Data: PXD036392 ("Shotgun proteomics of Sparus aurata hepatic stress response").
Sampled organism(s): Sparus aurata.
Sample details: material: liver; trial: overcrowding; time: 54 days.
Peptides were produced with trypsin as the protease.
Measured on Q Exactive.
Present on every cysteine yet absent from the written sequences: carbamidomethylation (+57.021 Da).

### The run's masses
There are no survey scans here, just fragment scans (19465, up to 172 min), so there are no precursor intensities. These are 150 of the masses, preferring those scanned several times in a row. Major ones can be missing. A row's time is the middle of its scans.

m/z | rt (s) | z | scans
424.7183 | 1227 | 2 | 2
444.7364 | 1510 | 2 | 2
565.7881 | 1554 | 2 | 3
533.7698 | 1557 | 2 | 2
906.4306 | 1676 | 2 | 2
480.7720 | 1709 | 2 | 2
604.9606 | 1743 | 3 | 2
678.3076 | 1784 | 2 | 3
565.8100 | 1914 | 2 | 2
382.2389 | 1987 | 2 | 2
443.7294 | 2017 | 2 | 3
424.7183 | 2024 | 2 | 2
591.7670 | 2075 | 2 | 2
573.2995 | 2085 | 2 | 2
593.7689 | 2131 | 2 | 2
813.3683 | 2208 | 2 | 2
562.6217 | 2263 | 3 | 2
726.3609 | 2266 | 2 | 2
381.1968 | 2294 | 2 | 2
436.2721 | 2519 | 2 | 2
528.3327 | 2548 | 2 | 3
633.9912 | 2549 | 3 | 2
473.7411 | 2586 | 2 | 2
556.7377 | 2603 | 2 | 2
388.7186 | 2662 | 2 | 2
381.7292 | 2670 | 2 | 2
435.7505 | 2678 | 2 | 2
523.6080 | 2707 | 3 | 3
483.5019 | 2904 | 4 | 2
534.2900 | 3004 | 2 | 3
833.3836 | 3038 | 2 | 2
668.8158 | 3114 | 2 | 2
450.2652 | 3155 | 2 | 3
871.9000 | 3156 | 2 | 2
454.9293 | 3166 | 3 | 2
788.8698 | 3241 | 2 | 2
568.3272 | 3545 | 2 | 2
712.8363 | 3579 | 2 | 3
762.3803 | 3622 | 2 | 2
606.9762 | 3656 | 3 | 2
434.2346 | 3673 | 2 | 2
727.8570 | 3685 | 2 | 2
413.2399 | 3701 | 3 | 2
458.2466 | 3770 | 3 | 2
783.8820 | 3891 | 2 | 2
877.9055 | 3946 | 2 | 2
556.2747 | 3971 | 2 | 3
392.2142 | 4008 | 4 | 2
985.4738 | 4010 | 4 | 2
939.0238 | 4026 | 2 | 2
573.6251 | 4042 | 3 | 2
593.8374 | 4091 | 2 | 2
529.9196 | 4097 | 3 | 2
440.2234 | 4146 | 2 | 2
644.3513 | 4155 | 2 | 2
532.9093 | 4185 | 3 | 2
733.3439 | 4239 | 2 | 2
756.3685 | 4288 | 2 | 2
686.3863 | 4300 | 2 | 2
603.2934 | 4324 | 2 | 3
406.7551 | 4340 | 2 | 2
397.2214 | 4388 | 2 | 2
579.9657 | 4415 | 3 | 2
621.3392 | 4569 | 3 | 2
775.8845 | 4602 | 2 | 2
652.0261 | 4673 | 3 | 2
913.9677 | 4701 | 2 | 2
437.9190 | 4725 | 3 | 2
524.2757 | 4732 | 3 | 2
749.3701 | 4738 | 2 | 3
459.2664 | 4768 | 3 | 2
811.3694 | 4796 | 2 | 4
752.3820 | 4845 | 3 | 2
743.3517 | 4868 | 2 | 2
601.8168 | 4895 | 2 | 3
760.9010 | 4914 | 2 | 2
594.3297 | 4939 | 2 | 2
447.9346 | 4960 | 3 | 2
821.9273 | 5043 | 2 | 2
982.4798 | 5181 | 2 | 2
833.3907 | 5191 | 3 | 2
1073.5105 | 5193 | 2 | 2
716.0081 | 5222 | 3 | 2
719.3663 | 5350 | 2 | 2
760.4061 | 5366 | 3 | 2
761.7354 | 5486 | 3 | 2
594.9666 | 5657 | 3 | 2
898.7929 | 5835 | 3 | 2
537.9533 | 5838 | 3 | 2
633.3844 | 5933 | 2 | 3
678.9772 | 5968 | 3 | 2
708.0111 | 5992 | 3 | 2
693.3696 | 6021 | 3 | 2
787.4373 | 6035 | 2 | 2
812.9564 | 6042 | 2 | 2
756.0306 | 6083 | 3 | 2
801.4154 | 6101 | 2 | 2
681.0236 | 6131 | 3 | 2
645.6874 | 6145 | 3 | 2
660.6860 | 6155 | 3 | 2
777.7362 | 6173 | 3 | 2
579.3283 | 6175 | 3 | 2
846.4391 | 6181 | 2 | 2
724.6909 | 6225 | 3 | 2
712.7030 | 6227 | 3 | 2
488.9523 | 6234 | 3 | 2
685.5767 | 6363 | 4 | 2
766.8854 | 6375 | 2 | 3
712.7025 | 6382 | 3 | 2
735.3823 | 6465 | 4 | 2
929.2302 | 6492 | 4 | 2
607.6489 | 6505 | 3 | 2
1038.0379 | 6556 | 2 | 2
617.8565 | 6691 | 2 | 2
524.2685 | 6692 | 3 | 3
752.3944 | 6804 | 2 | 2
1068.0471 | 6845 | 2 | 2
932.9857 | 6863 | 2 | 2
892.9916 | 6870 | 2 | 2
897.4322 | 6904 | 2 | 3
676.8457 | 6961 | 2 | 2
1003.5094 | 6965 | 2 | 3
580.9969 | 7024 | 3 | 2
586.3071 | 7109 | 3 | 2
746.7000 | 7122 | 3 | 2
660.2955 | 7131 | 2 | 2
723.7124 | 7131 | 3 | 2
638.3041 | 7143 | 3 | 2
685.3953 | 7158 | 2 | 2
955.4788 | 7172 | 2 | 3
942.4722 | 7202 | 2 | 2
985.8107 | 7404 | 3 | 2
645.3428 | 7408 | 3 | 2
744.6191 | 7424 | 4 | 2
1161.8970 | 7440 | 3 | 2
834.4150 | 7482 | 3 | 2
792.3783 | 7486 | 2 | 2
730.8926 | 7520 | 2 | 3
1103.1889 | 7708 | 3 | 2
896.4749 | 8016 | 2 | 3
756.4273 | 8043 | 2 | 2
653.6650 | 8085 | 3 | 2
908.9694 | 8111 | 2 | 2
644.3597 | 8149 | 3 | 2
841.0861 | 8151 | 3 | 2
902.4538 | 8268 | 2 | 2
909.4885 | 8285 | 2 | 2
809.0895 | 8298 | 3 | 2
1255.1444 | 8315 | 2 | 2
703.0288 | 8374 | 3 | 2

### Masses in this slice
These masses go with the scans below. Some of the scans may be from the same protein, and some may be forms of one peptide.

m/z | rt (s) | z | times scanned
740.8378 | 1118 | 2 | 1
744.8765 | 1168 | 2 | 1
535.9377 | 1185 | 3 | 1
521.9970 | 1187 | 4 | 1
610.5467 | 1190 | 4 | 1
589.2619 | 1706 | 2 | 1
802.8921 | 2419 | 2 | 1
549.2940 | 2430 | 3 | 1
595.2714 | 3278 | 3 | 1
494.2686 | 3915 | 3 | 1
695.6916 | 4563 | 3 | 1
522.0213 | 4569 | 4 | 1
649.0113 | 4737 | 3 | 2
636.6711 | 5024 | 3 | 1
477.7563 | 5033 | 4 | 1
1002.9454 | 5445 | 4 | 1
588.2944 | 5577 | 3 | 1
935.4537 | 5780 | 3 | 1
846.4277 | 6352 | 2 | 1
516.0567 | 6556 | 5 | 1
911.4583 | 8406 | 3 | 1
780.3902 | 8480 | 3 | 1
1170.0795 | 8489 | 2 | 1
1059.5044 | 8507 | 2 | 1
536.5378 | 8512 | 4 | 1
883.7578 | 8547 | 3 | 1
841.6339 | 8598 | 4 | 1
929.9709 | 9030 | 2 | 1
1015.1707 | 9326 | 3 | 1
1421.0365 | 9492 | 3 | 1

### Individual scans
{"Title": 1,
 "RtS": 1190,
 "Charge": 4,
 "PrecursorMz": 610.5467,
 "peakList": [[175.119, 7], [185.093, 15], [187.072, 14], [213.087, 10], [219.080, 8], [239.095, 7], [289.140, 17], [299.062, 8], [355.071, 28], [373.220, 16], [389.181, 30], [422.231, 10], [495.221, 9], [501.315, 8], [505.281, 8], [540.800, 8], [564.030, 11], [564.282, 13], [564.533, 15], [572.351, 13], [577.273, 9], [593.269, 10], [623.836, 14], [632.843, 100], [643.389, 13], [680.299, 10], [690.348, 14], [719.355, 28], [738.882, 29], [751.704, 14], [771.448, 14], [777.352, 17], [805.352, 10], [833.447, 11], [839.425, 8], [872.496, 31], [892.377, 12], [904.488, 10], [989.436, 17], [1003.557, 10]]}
Matches:
#1 ADPSGPTHAEPDPSAHTQAAKPTR, 0.99
Source protein: ASPSCR1 tether for SLC2A4, UBX domain containing (aspscr1, A0A671TLF3)
Fragment matches:
* 175.119 = y1
* 185.093 = internal-PS
* 187.072 = b2
* 213.087 = internal-DP
* 373.220 = y3
* 422.231 = y12+++
* 501.315 = y4
* 505.281 = y9++
* 540.800 = y10++
* 564.030 = y22++++
* 564.282 = y22++++ isotope
* 564.533 = y22++++ 2nd isotope
* 572.351 = y5
* 577.273 = internal-PSGPTH
* 623.836 = y12-H2O++
* 632.843 = y12++
* 643.389 = y6
* 680.299 = b14++
* 719.355 = y21+++
* 738.882 = y14++
* 751.704 = y22+++
* 771.448 = y7
* 872.496 = y8

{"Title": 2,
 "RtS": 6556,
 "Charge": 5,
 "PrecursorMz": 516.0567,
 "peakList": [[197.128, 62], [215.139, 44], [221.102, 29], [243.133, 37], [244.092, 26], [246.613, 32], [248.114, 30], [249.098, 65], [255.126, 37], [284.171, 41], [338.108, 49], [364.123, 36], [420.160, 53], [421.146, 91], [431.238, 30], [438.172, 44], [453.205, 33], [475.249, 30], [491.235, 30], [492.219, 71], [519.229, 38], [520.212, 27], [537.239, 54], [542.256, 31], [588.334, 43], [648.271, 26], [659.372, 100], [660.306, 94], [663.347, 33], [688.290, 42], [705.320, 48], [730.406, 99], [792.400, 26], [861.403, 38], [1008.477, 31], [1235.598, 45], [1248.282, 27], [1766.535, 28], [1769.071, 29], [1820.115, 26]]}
Matches:
#1 QHDGVQIESPLHTVDFLNDFHK, 0.90
Source protein: Acyl-coenzyme A oxidase (ACOX3, A0A671WKM5)
Fragment matches:
* 248.114 = b2-H2O
* 249.098 = b2-NH3
* 284.171 = y2
* 364.123 = b3-NH3
* 420.160 = b4-H2O
* 421.146 = b4-NH3
* 431.238 = y3
* 438.172 = b4
* 453.205 = internal-HTVD
* 519.229 = b5-H2O
* 520.212 = b5-NH3
* 537.239 = b5
* 648.271 = b6-NH3
* 660.306 = y5
* 663.347 = internal-PLHTVD
* 1235.598 = y10

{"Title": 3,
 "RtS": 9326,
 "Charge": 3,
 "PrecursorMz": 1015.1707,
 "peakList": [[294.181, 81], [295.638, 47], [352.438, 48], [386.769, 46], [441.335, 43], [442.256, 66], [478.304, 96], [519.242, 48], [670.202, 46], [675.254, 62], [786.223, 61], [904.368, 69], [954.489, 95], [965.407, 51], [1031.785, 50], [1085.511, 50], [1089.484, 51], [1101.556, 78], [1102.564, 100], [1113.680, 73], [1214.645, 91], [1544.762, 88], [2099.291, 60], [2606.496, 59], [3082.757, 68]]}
Matches:
#1 LDNYDAPDIANIAISNELFEEAFAIFK, 0.90
Source protein: Clathrin heavy chain (cltca, A0A671V0B5)
Fragment matches:
* 294.181 = y2
* 478.304 = y4
* 519.242 = internal-ELFE
* 904.368 = b8
* 954.489 = y8
* 1101.556 = y9
* 1102.564 = y9 isotope
* 1214.645 = y10
* 1544.762 = y13

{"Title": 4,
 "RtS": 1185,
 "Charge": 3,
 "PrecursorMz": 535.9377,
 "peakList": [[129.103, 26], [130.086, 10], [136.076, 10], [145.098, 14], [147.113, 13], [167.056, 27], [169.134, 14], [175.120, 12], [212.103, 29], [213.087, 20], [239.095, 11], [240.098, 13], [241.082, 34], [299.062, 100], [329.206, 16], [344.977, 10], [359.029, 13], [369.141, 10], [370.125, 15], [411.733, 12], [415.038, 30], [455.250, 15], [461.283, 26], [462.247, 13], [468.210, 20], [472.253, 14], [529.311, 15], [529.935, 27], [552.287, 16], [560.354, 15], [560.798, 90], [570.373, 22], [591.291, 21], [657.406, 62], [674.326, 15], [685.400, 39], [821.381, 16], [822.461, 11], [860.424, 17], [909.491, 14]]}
Matches:
#1 QEEVPNSHDAVRPK, 0.90
Source protein: ASPSCR1 tether for SLC2A4, UBX domain containing (aspscr1, A0A671TLF3)
Fragment matches:
* 129.103 = y1-H2O
* 130.086 = y1-NH3
* 147.113 = y1
* 240.098 = b2-H2O
* 241.082 = b2-NH3
* 369.141 = b3-H2O
* 370.125 = b3-NH3
* 411.733 = y7++
* 455.250 = y8++
* 468.210 = b4-H2O
* 529.935 = parent-H2O+++
* 552.287 = y10-NH3++
* 560.798 = y10++
* 570.373 = y5
* 685.400 = y6
* 822.461 = y7
* 909.491 = y8

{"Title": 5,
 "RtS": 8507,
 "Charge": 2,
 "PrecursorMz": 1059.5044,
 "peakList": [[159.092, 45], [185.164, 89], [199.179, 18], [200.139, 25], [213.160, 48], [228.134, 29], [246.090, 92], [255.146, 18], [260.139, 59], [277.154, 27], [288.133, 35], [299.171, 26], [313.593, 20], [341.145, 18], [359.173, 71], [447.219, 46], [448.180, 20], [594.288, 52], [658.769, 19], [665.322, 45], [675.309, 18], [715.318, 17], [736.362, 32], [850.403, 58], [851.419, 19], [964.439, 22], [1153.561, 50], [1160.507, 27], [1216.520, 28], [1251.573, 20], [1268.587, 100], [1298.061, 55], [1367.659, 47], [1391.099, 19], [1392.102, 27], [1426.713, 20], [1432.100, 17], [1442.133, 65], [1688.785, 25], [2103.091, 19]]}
Matches: none found

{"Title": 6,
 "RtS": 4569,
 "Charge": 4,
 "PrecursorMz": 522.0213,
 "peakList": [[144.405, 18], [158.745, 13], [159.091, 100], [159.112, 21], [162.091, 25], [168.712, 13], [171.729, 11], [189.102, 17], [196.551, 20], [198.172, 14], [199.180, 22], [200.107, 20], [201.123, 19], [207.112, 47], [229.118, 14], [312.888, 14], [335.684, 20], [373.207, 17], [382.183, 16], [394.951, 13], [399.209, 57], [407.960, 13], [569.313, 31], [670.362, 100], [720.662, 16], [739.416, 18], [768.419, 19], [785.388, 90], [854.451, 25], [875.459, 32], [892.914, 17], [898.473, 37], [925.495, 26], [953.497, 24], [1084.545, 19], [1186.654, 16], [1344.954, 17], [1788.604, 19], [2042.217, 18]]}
Matches:
#1 FSTGANRPGLWIDTGIHSR, 0.90
Source protein: Carboxypeptidase A1 (CPA1, A0A671V097)
Fragment matches:
* 159.091 = imm W
* 200.107 = y3++
* 201.123 = internal-ID-CO
* 207.112 = a2
* 229.118 = internal-ID
* 335.684 = y6++
* 382.183 = y3-NH3
* 399.209 = y3
* 569.313 = y5
* 670.362 = y6
* 785.388 = y7
* 875.459 = y16++
* 898.473 = y8
* 1084.545 = y9

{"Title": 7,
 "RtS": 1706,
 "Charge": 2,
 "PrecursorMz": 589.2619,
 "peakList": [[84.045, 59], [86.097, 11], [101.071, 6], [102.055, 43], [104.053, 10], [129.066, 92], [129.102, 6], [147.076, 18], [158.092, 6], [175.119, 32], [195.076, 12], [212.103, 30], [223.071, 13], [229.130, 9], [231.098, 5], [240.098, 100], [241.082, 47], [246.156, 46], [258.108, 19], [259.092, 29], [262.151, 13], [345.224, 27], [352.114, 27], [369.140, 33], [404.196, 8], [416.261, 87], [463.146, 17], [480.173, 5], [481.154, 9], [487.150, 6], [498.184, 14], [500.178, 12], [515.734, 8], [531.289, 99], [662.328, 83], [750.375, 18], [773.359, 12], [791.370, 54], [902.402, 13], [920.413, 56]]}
Matches:
#1 EQEEMDAVAR, 0.99
Source protein: Carboxypeptidase A1 (CPA1, A0A671V097)
Fragment matches:
* 84.045 = imm E-H2O
* 101.071 = imm Q
* 102.055 = a1
* 104.053 = imm M
* 158.092 = y1-NH3
* 175.119 = y1
* 229.130 = y2-NH3
* 231.098 = internal-EE-CO
* 240.098 = b2-H2O
* 241.082 = b2-NH3
* 246.156 = y2
* 258.108 = b2
* 259.092 = internal-EE
* 345.224 = y3
* 369.140 = b3-H2O
* 416.261 = y4
* 498.184 = b4-H2O
* 515.734 = y9-H2O++
* 531.289 = y5
* 662.328 = y6
* 773.359 = y7-H2O
* 791.370 = y7
* 902.402 = y8-H2O
* 920.413 = y8

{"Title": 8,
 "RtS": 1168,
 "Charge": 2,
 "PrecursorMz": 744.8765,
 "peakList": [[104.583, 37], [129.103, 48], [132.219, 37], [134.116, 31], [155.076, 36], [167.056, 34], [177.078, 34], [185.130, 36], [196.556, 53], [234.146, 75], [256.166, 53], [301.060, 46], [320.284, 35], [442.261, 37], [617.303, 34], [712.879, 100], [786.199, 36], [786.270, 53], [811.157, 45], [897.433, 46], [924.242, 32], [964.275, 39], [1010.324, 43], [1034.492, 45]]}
Matches:
#1 IAAAQHSM(ox)TGSAISK, 0.90
Source protein: Phosphatidylinositol-binding clathrin assembly protein (si:ch211-200p22.4, A0A671W062)
Fragment matches:
* 129.103 = y1-H2O
* 185.130 = b2
* 234.146 = y2
* 256.166 = b3
* 617.303 = y12++
* 712.879 = parent-CH4SO++
* 897.433 = y9
* 1034.492 = y10

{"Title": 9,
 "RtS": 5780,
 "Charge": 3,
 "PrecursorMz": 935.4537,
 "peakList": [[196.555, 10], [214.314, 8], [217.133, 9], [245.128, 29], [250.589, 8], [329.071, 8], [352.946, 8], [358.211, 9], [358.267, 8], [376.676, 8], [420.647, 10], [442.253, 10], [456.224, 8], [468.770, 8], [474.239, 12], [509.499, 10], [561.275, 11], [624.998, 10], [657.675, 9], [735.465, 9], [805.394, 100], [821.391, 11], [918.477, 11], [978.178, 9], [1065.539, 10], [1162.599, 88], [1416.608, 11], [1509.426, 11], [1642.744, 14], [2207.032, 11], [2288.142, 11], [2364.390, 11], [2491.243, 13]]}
Matches:
#1 AGPSGLNSHPSASSYSAAPFIPFSGGGQR, 0.90
Source protein: ASPSCR1 tether for SLC2A4, UBX domain containing (aspscr1, A0A671TLF3)
Fragment matches:
* 217.133 = internal-PF-CO
* 245.128 = internal-PF
* 358.211 = internal-PFI
* 474.239 = y5
* 561.275 = y6
* 805.394 = y8
* 821.391 = b9
* 918.477 = y9
* 1065.539 = y10
* 1162.599 = y11
* 1642.744 = b18

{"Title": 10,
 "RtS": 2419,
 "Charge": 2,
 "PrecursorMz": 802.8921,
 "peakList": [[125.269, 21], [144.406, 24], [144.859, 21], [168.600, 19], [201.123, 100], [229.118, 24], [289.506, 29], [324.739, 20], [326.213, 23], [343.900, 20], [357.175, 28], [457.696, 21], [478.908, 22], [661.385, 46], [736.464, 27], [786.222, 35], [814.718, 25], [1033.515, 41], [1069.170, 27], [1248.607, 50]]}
Matches:
#1 DLQSQDEQAQTTLK, 0.90
Source protein: MIA SH3 domain ER export factor 2 (mia2, A0A671XAK7)
Fragment matches:
* 201.123 = a2
* 229.118 = b2
* 357.175 = b3
* 661.385 = y6
* 1033.515 = y9
* 1248.607 = y11

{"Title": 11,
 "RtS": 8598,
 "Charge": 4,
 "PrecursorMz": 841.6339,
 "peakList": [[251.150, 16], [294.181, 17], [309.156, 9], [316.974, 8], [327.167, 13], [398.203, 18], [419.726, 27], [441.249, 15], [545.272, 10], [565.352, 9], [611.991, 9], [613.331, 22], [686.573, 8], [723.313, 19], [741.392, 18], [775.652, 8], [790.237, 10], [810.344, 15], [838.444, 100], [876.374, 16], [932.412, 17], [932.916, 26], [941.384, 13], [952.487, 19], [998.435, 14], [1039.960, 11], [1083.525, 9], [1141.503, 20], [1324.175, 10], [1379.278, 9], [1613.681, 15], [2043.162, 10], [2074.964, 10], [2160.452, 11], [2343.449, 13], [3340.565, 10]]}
Matches:
#1 KADCTFSMSDEDLLHLMTGQMNPQTAFFK, 0.90
Source protein: Sterol carrier protein 2 (SCP2, A0A671V0N2)
Fragment matches:
* 251.150 = internal-LH
* 294.181 = y2
* 309.156 = internal-PQT-H2O
* 327.167 = internal-PQT
* 398.203 = internal-PQTA
* 419.726 = y7++
* 441.249 = y3
* 545.272 = internal-PQTAF
* 613.331 = y5
* 723.313 = b6
* 741.392 = y6
* 810.344 = b7
* 838.444 = y7
* 932.412 = b16++
* 932.916 = b16++ isotope
* 941.384 = b8
* 952.487 = y8
* 1083.525 = y9
* 1613.681 = b14

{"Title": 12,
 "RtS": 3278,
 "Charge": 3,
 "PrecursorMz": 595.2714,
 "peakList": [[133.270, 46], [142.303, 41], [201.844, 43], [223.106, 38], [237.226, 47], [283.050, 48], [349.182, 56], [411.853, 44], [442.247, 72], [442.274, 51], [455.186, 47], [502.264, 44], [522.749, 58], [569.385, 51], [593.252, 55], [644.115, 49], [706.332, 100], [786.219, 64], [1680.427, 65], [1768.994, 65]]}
Matches:
#1 DSSMSKDDLVLEDSSR, 0.60
Source protein: Calcium-transporting ATPase (ATP2A2, A0A671UQP5), if the peptide is right
Fragment matches:
* 349.182 = y3
* 593.252 = y5
* 706.332 = y6

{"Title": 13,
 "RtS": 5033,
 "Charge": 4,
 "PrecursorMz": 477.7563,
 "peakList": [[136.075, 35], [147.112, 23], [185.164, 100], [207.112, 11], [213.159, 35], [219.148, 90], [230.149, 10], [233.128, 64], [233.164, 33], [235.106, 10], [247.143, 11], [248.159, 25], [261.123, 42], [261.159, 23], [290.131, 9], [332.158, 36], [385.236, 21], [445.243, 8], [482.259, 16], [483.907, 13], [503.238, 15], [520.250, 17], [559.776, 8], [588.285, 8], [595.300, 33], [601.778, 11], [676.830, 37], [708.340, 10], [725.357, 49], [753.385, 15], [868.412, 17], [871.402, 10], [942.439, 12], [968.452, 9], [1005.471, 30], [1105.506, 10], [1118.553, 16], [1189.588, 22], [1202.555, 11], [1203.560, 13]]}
Matches:
#1 VLFVPYALHDRDAYTK, 0.99
Source protein: dipeptidase E (si:dkey-69o16.5, A0A671V2F8)
Fragment matches:
* 136.075 = imm Y
* 147.112 = y1
* 185.164 = a2
* 207.112 = internal-YA-CO
* 213.159 = b2
* 219.148 = internal-FV-CO
* 230.149 = y2-H2O
* 233.128 = internal-PY-CO
* 233.164 = internal-LF-CO
* 235.106 = internal-YA
* 247.143 = internal-FV
* 248.159 = y2
* 261.123 = internal-PY
* 261.159 = internal-LF
* 332.158 = internal-PYA
* 445.243 = internal-PYAL
* 482.259 = y4
* 483.907 = y12+++
* 503.238 = y8++
* 559.776 = y9++
* 595.300 = y10++
* 676.830 = y11++
* 725.357 = y12++
* 753.385 = y6
* 868.412 = y7
* 1005.471 = y8
* 1118.553 = y9
* 1189.588 = y10

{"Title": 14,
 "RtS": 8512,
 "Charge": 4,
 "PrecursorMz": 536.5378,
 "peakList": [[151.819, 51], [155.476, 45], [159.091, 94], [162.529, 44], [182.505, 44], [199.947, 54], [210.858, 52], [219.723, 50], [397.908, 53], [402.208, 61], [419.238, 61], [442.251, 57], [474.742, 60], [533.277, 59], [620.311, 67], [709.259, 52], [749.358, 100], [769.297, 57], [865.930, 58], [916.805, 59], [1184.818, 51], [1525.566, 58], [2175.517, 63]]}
Matches:
#1 RKDPDLWASVLLESNPFR, 0.60
Source protein: Clathrin heavy chain (cltca, A0A671V0B5), if the peptide is right
Fragment matches:
* 159.091 = imm W
* 402.208 = y3-NH3
* 419.238 = y3
* 533.277 = y4
* 620.311 = y5
* 749.358 = y6

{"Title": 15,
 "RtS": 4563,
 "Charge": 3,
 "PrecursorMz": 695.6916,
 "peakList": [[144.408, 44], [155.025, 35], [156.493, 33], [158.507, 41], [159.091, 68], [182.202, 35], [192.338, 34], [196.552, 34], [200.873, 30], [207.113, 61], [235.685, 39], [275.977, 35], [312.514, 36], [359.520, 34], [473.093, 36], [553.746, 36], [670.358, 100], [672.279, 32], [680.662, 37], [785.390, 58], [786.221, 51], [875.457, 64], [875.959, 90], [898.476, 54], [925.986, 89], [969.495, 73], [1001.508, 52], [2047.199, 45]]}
The same neutral mass as scan 6, in a different charge state and at about the same time. Recurring here: scan 6's y6, y7, y8 and y16++.
Matches:
#1 FSTGANRPGLWIDTGIHSR, 0.90
Source protein: Carboxypeptidase A1 (CPA1, A0A671V097)
Fragment matches:
* 159.091 = imm W
* 207.113 = a2
* 670.358 = y6
* 785.390 = y7
* 875.457 = y16++
* 875.959 = y16++ isotope
* 898.476 = y8
* 925.986 = y17++
* 969.495 = y18++
* 1001.508 = b10

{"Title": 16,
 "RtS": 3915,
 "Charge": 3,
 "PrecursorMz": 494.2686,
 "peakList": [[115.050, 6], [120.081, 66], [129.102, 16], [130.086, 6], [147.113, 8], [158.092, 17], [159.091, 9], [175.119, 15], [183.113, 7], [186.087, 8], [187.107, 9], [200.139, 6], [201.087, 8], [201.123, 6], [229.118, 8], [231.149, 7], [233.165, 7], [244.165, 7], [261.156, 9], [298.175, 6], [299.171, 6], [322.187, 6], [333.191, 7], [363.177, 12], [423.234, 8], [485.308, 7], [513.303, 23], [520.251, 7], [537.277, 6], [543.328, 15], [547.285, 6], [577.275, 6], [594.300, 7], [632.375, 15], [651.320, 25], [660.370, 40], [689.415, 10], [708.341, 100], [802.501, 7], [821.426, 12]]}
Matches:
#1 KAEAIFIGGGNTFR, 0.99
Source protein: dipeptidase E (si:dkey-69o16.5, A0A671V2F8)
Fragment matches:
* 115.050 = internal-GG
* 120.081 = imm F
* 158.092 = y1-NH3
* 175.119 = y1
* 183.113 = b2-NH3
* 200.139 = b2
* 201.087 = internal-AE
* 322.187 = y2
* 423.234 = y3
* 485.308 = a5
* 513.303 = b5
* 520.251 = y4-NH3
* 537.277 = y4
* 577.275 = y5-NH3
* 594.300 = y5
* 632.375 = a6
* 651.320 = y6
* 660.370 = b6
* 708.341 = y7
* 821.426 = y8

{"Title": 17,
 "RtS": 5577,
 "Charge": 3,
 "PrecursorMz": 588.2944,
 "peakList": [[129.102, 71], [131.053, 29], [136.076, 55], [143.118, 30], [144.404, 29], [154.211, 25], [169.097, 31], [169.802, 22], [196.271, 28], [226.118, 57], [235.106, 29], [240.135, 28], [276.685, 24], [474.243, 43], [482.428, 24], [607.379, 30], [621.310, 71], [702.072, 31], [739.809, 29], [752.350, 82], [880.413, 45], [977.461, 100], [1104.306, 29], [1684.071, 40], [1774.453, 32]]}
Matches:
#1 YGIAAAPAAPQMFGNAGR, 0.90
Source protein: Sterol carrier protein 2 (SCP2, A0A671V0N2)
Fragment matches:
* 136.076 = imm Y
* 240.135 = internal-AAP
* 474.243 = y5
* 621.310 = y6
* 752.350 = y7
* 880.413 = y8
* 977.461 = y9

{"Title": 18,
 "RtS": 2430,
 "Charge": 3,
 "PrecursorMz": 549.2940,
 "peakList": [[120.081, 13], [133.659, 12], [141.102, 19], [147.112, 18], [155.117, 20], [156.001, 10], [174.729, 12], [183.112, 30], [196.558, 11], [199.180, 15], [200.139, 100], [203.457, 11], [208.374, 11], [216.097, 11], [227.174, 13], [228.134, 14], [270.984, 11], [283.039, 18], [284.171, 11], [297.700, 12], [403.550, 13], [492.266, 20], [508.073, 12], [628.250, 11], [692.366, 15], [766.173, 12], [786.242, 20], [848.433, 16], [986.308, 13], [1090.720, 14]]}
Matches:
#1 NILLTNEQLDHAHK, 0.90
Source protein: Sidoreflexin (SFXN1, A0A671U582)
Fragment matches:
* 147.112 = y1
* 200.139 = a2
* 228.134 = b2
* 284.171 = y2
* 492.266 = y4
* 848.433 = y7

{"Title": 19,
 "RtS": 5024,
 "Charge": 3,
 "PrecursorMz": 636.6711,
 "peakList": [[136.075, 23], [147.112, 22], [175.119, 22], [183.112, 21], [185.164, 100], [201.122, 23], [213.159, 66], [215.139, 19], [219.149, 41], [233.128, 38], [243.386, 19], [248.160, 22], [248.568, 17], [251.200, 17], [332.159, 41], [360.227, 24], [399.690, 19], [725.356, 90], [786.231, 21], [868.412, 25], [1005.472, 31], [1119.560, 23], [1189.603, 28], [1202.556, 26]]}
Same neutral mass as scan 13, in a different charge state and at about the same time. Recurring here: scan 13's b2, y1, y2, y7, y8, y10 and y12++.
Matches:
#1 VLFVPYALHDRDAYTK, 0.99
Source protein: dipeptidase E (si:dkey-69o16.5, A0A671V2F8)
Fragment matches:
* 136.075 = imm Y
* 147.112 = y1
* 185.164 = a2
* 213.159 = b2
* 248.160 = y2
* 332.159 = internal-PYA
* 360.227 = b3
* 725.356 = y12++
* 868.412 = y7
* 1005.472 = y8
* 1189.603 = y10

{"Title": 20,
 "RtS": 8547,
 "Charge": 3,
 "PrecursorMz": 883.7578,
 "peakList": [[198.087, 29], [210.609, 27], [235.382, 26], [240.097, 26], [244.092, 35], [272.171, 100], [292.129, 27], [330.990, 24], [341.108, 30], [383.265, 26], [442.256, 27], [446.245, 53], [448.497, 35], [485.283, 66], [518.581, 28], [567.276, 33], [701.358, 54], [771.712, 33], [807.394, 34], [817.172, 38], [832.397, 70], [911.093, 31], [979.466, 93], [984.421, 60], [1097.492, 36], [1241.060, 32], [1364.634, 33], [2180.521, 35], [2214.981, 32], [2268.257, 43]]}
Matches:
#1 QGGDLLMINTLEEQQFMTDNVPR, 0.90
Source protein: C-type lectin domain family 4 member M-like (LOC115566268, A0A671U6R0)
Fragment matches:
* 272.171 = y2
* 341.108 = b4-NH3
* 485.283 = y4
* 567.276 = b6-NH3
* 701.358 = y6
* 832.397 = y7
* 979.466 = y8
* 1364.634 = y11

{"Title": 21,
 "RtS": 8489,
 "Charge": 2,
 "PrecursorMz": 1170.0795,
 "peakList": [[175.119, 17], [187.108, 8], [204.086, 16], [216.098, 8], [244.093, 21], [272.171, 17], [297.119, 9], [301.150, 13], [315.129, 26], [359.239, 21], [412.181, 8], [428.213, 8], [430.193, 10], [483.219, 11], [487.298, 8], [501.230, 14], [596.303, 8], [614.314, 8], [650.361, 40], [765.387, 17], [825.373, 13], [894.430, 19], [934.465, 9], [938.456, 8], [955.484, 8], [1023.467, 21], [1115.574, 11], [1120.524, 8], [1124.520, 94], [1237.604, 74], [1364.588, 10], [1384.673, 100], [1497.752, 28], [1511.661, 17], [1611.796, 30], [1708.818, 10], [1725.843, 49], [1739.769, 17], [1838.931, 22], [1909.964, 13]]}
Matches:
#1 SVNEALNNLFITEEDYQALR, 0.99
Source protein: Clathrin heavy chain (cltca, A0A671V0B5)
Fragment matches:
* 175.119 = y1
* 187.108 = b2
* 216.098 = internal-NE-CO
* 244.093 = internal-NE
* 297.119 = internal-NEA-H2O
* 301.150 = b3
* 315.129 = internal-NEA
* 359.239 = y3
* 412.181 = b4-H2O
* 428.213 = internal-NEAL
* 430.193 = b4
* 483.219 = b5-H2O
* 487.298 = y4
* 501.230 = b5
* 596.303 = b6-H2O
* 614.314 = b6
* 650.361 = y5
* 765.387 = y6
* 825.373 = b8-NH3
* 894.430 = y7
* 938.456 = b9-NH3
* 955.484 = b9
* 1023.467 = y8
* 1124.520 = y9
* 1237.604 = y10
* 1384.673 = y11
* 1497.752 = y12
* 1611.796 = y13
* 1708.818 = y14-NH3
* 1725.843 = y14
* 1838.931 = y15
* 1909.964 = y16

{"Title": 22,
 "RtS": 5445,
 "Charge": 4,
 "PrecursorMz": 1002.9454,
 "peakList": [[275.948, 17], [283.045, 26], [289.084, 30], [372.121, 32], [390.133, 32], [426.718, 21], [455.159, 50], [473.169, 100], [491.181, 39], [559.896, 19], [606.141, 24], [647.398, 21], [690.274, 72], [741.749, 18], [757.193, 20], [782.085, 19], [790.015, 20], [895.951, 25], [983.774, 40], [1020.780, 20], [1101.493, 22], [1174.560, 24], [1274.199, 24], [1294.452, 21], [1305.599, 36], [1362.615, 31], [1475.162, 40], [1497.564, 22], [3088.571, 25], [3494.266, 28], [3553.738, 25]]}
Matches:
#1 (ac)-MDTTQAQLEPEDEMSSQQEVSRDFNTHGHSGALYK, 0.60
Source protein: C-type lectin domain family 4 member M-like (LOC115566268, A0A671U6R0), if the peptide is right
Fragment matches:
* 289.084 = b2
* 372.121 = b3-H2O
* 390.133 = b3
* 473.169 = b4-H2O
* 491.181 = b4
* 690.274 = b6
* 983.774 = y26+++
* 1174.560 = y21++
* 1475.162 = y26++

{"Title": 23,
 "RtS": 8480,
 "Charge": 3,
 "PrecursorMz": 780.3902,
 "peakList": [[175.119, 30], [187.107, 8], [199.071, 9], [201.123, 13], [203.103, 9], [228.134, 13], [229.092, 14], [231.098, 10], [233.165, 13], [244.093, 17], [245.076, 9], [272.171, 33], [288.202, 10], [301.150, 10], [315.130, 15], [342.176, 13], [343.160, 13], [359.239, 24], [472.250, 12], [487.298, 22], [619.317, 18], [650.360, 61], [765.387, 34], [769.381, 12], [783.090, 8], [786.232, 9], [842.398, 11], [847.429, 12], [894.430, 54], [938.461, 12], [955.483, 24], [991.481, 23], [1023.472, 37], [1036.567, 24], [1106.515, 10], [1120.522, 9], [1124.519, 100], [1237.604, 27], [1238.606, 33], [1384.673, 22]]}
The same neutral mass as scan 21, in a different charge state and at about the same time. Recurring here: scan 21's y4, y5, y6, y7, y8, y9, y10 and y11.
Matches:
#1 SVNEALNNLFITEEDYQALR, 0.99
Source protein: Clathrin heavy chain (cltca, A0A671V0B5)
Fragment matches:
* 175.119 = y1
* 187.107 = b2
* 203.103 = internal-TE-CO
* 228.134 = internal-LN
* 229.092 = internal-NN
* 231.098 = internal-TE
* 244.093 = internal-NE
* 245.076 = internal-ED
* 288.202 = y2
* 301.150 = b3
* 315.130 = internal-NEA
* 342.176 = internal-LNN
* 343.160 = internal-VNE
* 359.239 = y3
* 487.298 = y4
* 650.360 = y5
* 765.387 = y6
* 842.398 = b8
* 894.430 = y7
* 938.461 = b9-NH3
* 955.483 = b9
* 1023.472 = y8
* 1106.515 = y9-H2O
* 1124.519 = y9
* 1237.604 = y10
* 1238.606 = y10 isotope
* 1384.673 = y11

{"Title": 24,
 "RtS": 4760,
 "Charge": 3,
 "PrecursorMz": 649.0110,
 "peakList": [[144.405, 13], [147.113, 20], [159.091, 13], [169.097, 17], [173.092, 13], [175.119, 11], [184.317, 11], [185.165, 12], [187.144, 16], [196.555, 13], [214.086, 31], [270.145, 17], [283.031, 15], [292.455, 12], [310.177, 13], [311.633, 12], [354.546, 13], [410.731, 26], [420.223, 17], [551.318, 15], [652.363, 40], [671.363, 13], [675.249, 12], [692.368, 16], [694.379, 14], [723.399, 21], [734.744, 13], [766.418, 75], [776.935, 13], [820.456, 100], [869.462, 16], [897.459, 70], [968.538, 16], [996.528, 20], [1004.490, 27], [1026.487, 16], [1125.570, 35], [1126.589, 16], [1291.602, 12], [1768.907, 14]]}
Matches:
#1 VNGRPLEMVEPATLQYK, 0.99
Source protein: Small ribosomal subunit protein uS9 (RPS16, A0A671XB65)
Fragment matches:
* 147.113 = y1
* 169.097 = internal-PA
* 173.092 = internal-AT
* 270.145 = internal-PAT
* 310.177 = y2
* 410.731 = y7++
* 420.223 = y3-H2O
* 551.318 = y4
* 652.363 = y5
* 723.399 = y6
* 766.418 = b7
* 820.456 = y7
* 869.462 = a8
* 897.459 = b8
* 968.538 = a9
* 996.528 = b9
* 1125.570 = b10

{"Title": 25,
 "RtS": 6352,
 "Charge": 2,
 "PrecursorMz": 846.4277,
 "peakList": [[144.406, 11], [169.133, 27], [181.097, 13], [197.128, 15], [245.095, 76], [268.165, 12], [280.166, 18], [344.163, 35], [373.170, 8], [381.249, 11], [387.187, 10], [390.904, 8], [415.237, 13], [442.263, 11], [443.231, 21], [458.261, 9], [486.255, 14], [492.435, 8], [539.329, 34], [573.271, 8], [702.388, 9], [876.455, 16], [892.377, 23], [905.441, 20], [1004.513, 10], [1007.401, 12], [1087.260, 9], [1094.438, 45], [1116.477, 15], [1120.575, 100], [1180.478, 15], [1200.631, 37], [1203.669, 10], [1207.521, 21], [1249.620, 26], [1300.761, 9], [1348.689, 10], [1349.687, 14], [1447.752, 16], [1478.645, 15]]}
Matches: no confident match
Several fragments fit a peptide of similar m/z: LTGDVLSDWTEDEGR (2+), giving b4 387.187, b5 486.255, y7 892.377, y8 1007.401, y9 1094.438, y10 1207.521, y13 1478.645

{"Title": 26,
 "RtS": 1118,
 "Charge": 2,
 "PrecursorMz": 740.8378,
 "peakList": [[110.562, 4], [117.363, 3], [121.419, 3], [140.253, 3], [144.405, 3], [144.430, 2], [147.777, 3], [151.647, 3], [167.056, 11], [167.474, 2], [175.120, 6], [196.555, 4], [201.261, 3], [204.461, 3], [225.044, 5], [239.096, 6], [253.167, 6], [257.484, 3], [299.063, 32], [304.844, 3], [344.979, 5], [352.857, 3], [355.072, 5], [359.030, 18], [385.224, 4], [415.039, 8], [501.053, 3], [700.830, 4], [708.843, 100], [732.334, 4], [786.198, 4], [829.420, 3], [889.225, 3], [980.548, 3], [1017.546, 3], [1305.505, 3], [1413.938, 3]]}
Matches:
#1 IRDEM(ox)ASTEQER, 0.90
Source protein: Calcium-transporting ATPase (ATP2A2, A0A671UQP5)
Fragment matches:
* 175.120 = y1
* 253.167 = b2-NH3
* 385.224 = b3
* 708.843 = parent-CH4SO++
* 732.334 = b6

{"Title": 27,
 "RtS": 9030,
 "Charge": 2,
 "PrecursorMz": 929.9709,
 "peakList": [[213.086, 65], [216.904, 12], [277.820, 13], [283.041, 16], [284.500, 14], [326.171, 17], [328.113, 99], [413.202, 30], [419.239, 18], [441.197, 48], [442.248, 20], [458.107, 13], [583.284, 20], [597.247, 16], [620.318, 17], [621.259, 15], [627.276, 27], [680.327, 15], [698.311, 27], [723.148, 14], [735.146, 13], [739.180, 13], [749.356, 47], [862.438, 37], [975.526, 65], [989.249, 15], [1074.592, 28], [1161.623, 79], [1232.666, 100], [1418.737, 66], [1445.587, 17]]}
Matches:
#1 DPDLWASVLLESNPFR, 0.99
Source protein: Clathrin heavy chain (cltca, A0A671V0B5)
Fragment matches:
* 213.086 = b2
* 326.171 = internal-PDL
* 328.113 = b3
* 413.202 = a4
* 419.239 = y3
* 441.197 = b4
* 583.284 = internal-PDLWA
* 620.318 = y5
* 627.276 = b5
* 698.311 = b6
* 749.356 = y6
* 862.438 = y7
* 975.526 = y8
* 1074.592 = y9
* 1161.623 = y10
* 1232.666 = y11
* 1418.737 = y12

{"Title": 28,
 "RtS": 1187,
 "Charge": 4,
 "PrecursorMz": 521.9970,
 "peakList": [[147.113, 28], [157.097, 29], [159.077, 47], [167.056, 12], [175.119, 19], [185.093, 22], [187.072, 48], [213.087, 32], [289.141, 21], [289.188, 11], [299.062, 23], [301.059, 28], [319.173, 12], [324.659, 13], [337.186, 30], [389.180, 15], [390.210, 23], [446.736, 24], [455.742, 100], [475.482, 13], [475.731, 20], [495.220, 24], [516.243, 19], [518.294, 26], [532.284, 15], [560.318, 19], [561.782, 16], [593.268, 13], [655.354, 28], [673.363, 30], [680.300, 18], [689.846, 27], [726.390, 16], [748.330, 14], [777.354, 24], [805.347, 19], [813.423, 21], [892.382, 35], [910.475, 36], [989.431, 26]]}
Relative to scan 1, this peptide measures about 354.20 Da lighter. Shared peaks include scan 1's b2 and b14++. Shifted by that mass, divided by the ion's charge: scan 1's y4 to 147.113 (y1 here), y6 to 289.188 (y3 here), y8 to 518.294 (y5 here), y12++ to 455.742 (y9++ here), y14++ to 561.782 (y11++ here).
Matches:
#1 ADPSGPTHAEPDPSAHTQAAK, 0.90
Source protein: ASPSCR1 tether for SLC2A4, UBX domain containing (aspscr1, A0A671TLF3)
Fragment matches:
* 147.113 = y1
* 157.097 = internal-PS-CO
* 159.077 = a2
* 185.093 = internal-PS
* 187.072 = b2
* 213.087 = internal-DP
* 289.188 = y3
* 319.173 = y6-H2O++
* 446.736 = y9-H2O++
* 455.742 = y9++
* 475.482 = y19++++
* 475.731 = y19++++ isotope
* 518.294 = y5
* 561.782 = y11++
* 655.354 = y6
* 680.300 = b14++
* 726.390 = y7
* 813.423 = y8
* 910.475 = y9

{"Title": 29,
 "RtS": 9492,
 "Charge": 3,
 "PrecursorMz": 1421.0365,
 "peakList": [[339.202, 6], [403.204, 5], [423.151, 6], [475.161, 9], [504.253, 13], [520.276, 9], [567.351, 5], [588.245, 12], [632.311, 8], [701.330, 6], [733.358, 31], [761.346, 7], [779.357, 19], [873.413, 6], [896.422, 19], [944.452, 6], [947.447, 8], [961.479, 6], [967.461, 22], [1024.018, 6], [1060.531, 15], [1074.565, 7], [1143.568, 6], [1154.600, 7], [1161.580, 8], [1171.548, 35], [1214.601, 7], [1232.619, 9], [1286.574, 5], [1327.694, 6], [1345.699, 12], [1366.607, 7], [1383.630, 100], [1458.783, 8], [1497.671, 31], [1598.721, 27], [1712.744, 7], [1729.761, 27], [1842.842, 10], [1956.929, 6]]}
Matches:
#1 IATAYGSDPALTAILNNMDIFLLIMTNPDGFAYTQTNNR, 0.99
Source protein: Carboxypeptidase A1 (CPA1, A0A671V097)
Fragment matches:
* 339.202 = b4-H2O
* 403.204 = y3
* 423.151 = internal-YGSD
* 475.161 = internal-NNMD
* 504.253 = y4
* 520.276 = b5
* 567.351 = internal-PALTAI
* 632.311 = y5
* 733.358 = y6
* 761.346 = b8-H2O
* 779.357 = b8
* 896.422 = y7
* 947.447 = b10
* 967.461 = y8
* 1060.531 = b11
* 1143.568 = b12-H2O
* 1161.580 = b12
* 1171.548 = y10
* 1214.601 = b13-H2O
* 1232.619 = b13
* 1286.574 = y11
* 1327.694 = b14-H2O
* 1345.699 = b14
* 1366.607 = y12-NH3
* 1383.630 = y12
* 1458.783 = b15
* 1497.671 = y13
* 1598.721 = y14
* 1712.744 = y15-NH3
* 1729.761 = y15
* 1842.842 = y16

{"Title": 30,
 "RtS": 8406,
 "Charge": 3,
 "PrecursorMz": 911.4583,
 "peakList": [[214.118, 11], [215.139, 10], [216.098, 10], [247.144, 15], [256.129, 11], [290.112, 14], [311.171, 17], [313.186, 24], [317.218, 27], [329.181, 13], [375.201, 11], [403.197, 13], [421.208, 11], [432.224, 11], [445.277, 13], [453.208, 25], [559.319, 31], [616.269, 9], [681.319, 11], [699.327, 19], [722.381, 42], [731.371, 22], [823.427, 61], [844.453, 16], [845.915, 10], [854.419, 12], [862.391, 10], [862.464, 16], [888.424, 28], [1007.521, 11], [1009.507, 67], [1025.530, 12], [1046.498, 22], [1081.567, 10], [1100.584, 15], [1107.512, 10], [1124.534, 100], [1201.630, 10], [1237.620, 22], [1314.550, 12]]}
Matches:
#1 YGSIINTIYPASGGTIDWTYNQGIK, 0.90
Source protein: Carboxypeptidase A1 (CPA1, A0A671V097)
Fragment matches:
* 215.139 = internal-TI
* 216.098 = internal-NT
* 256.129 = internal-PAS
* 290.112 = b3-H2O
* 311.171 = internal-INT-H2O
* 317.218 = y3
* 329.181 = internal-INT
* 403.197 = b4-H2O
* 421.208 = b4
* 445.277 = y4
* 559.319 = y5
* 722.381 = y6
* 731.371 = b7-H2O
* 823.427 = y7
* 844.453 = b8-H2O
* 854.419 = y16++
* 862.464 = b8
* 1007.521 = b9-H2O
* 1009.507 = y8
* 1025.530 = b9
* 1107.512 = y9-NH3
* 1124.534 = y9
* 1237.620 = y10

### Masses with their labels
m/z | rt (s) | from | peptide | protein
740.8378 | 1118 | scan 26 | IRDEM(ox)ASTEQER | ATP2A2
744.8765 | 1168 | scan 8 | IAAAQHSM(ox)TGSAISK | si:ch211-200p22.4
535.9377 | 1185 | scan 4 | QEEVPNSHDAVRPK | aspscr1
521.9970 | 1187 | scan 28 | ADPSGPTHAEPDPSAHTQAAK | aspscr1
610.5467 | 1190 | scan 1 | ADPSGPTHAEPDPSAHTQAAKPTR | aspscr1
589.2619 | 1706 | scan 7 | EQEEMDAVAR | CPA1
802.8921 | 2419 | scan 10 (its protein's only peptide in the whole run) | DLQSQDEQAQTTLK | mia2 (rests on one peptide)
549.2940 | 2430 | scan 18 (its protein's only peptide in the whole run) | NILLTNEQLDHAHK | SFXN1 (rests on one peptide)
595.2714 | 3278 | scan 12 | DSSMSKDDLVLEDSSR (uncertain) | ATP2A2, if the peptide is right
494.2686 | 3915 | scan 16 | KAEAIFIGGGNTFR | si:dkey-69o16.5
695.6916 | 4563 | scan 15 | FSTGANRPGLWIDTGIHSR | CPA1
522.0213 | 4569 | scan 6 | FSTGANRPGLWIDTGIHSR | CPA1
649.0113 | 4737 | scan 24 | VNGRPLEMVEPATLQYK | RPS16
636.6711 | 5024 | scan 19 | VLFVPYALHDRDAYTK | si:dkey-69o16.5
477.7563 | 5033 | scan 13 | VLFVPYALHDRDAYTK | si:dkey-69o16.5
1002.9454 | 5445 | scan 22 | (ac)-MDTTQAQLEPEDEMSSQQEVSRDFNTHGHSGALYK (uncertain) | C-type lectin domain family 4 member M-like (A0A671U6R0), if the peptide is right
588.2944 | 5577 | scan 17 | YGIAAAPAAPQMFGNAGR | SCP2
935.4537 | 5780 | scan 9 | AGPSGLNSHPSASSYSAAPFIPFSGGGQR | aspscr1
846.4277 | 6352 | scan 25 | not assigned | -
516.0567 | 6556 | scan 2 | QHDGVQIESPLHTVDFLNDFHK | ACOX3
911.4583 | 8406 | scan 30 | YGSIINTIYPASGGTIDWTYNQGIK | CPA1
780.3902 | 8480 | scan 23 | SVNEALNNLFITEEDYQALR | cltca
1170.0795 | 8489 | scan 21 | SVNEALNNLFITEEDYQALR | cltca
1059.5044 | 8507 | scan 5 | not assigned | -
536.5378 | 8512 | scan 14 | RKDPDLWASVLLESNPFR (uncertain) | cltca, if the peptide is right
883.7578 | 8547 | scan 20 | QGGDLLMINTLEEQQFMTDNVPR | C-type lectin domain family 4 member M-like (A0A671U6R0)
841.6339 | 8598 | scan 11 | KADCTFSMSDEDLLHLMTGQMNPQTAFFK | SCP2
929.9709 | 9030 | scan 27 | DPDLWASVLLESNPFR | cltca
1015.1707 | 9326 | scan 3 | LDNYDAPDIANIAISNELFEEAFAIFK | cltca
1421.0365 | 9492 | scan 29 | IATAYGSDPALTAILNNMDIFLLIMTNPDGFAYTQTNNR | CPA1

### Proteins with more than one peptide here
- Scans 1, 4, 9 and 28: 4 peptides of ASPSCR1 tether for SLC2A4, UBX domain containing (aspscr1, A0A671TLF3). These scans cover residues 249-262, 278-306 and 574-597 of its 613 residues.
- Scans 3, 21, 23 and 27: 3 peptides of Clathrin heavy chain (cltca, A0A671V0B5). These scans cover residues 957-972, 1052-1078 and 1467-1486 of its 1690 residues. Scan 14 may belong here too.
- Scans 6, 7, 15, 29 and 30: 4 peptides of Carboxypeptidase A1 (CPA1, A0A671V097). These scans cover residues 112-121, 176-194, 209-247 and 363-387 of its 432 residues.
- Scans 11 and 17: 2 peptides of Sterol carrier protein 2 (SCP2, A0A671V0N2). These scans cover residues 171-188 and 510-538 of its 565 residues.
- Scans 13, 16 and 19: 2 peptides of dipeptidase E (si:dkey-69o16.5, A0A671V2F8). These scans cover residues 37-52 and 80-93 of its 238 residues.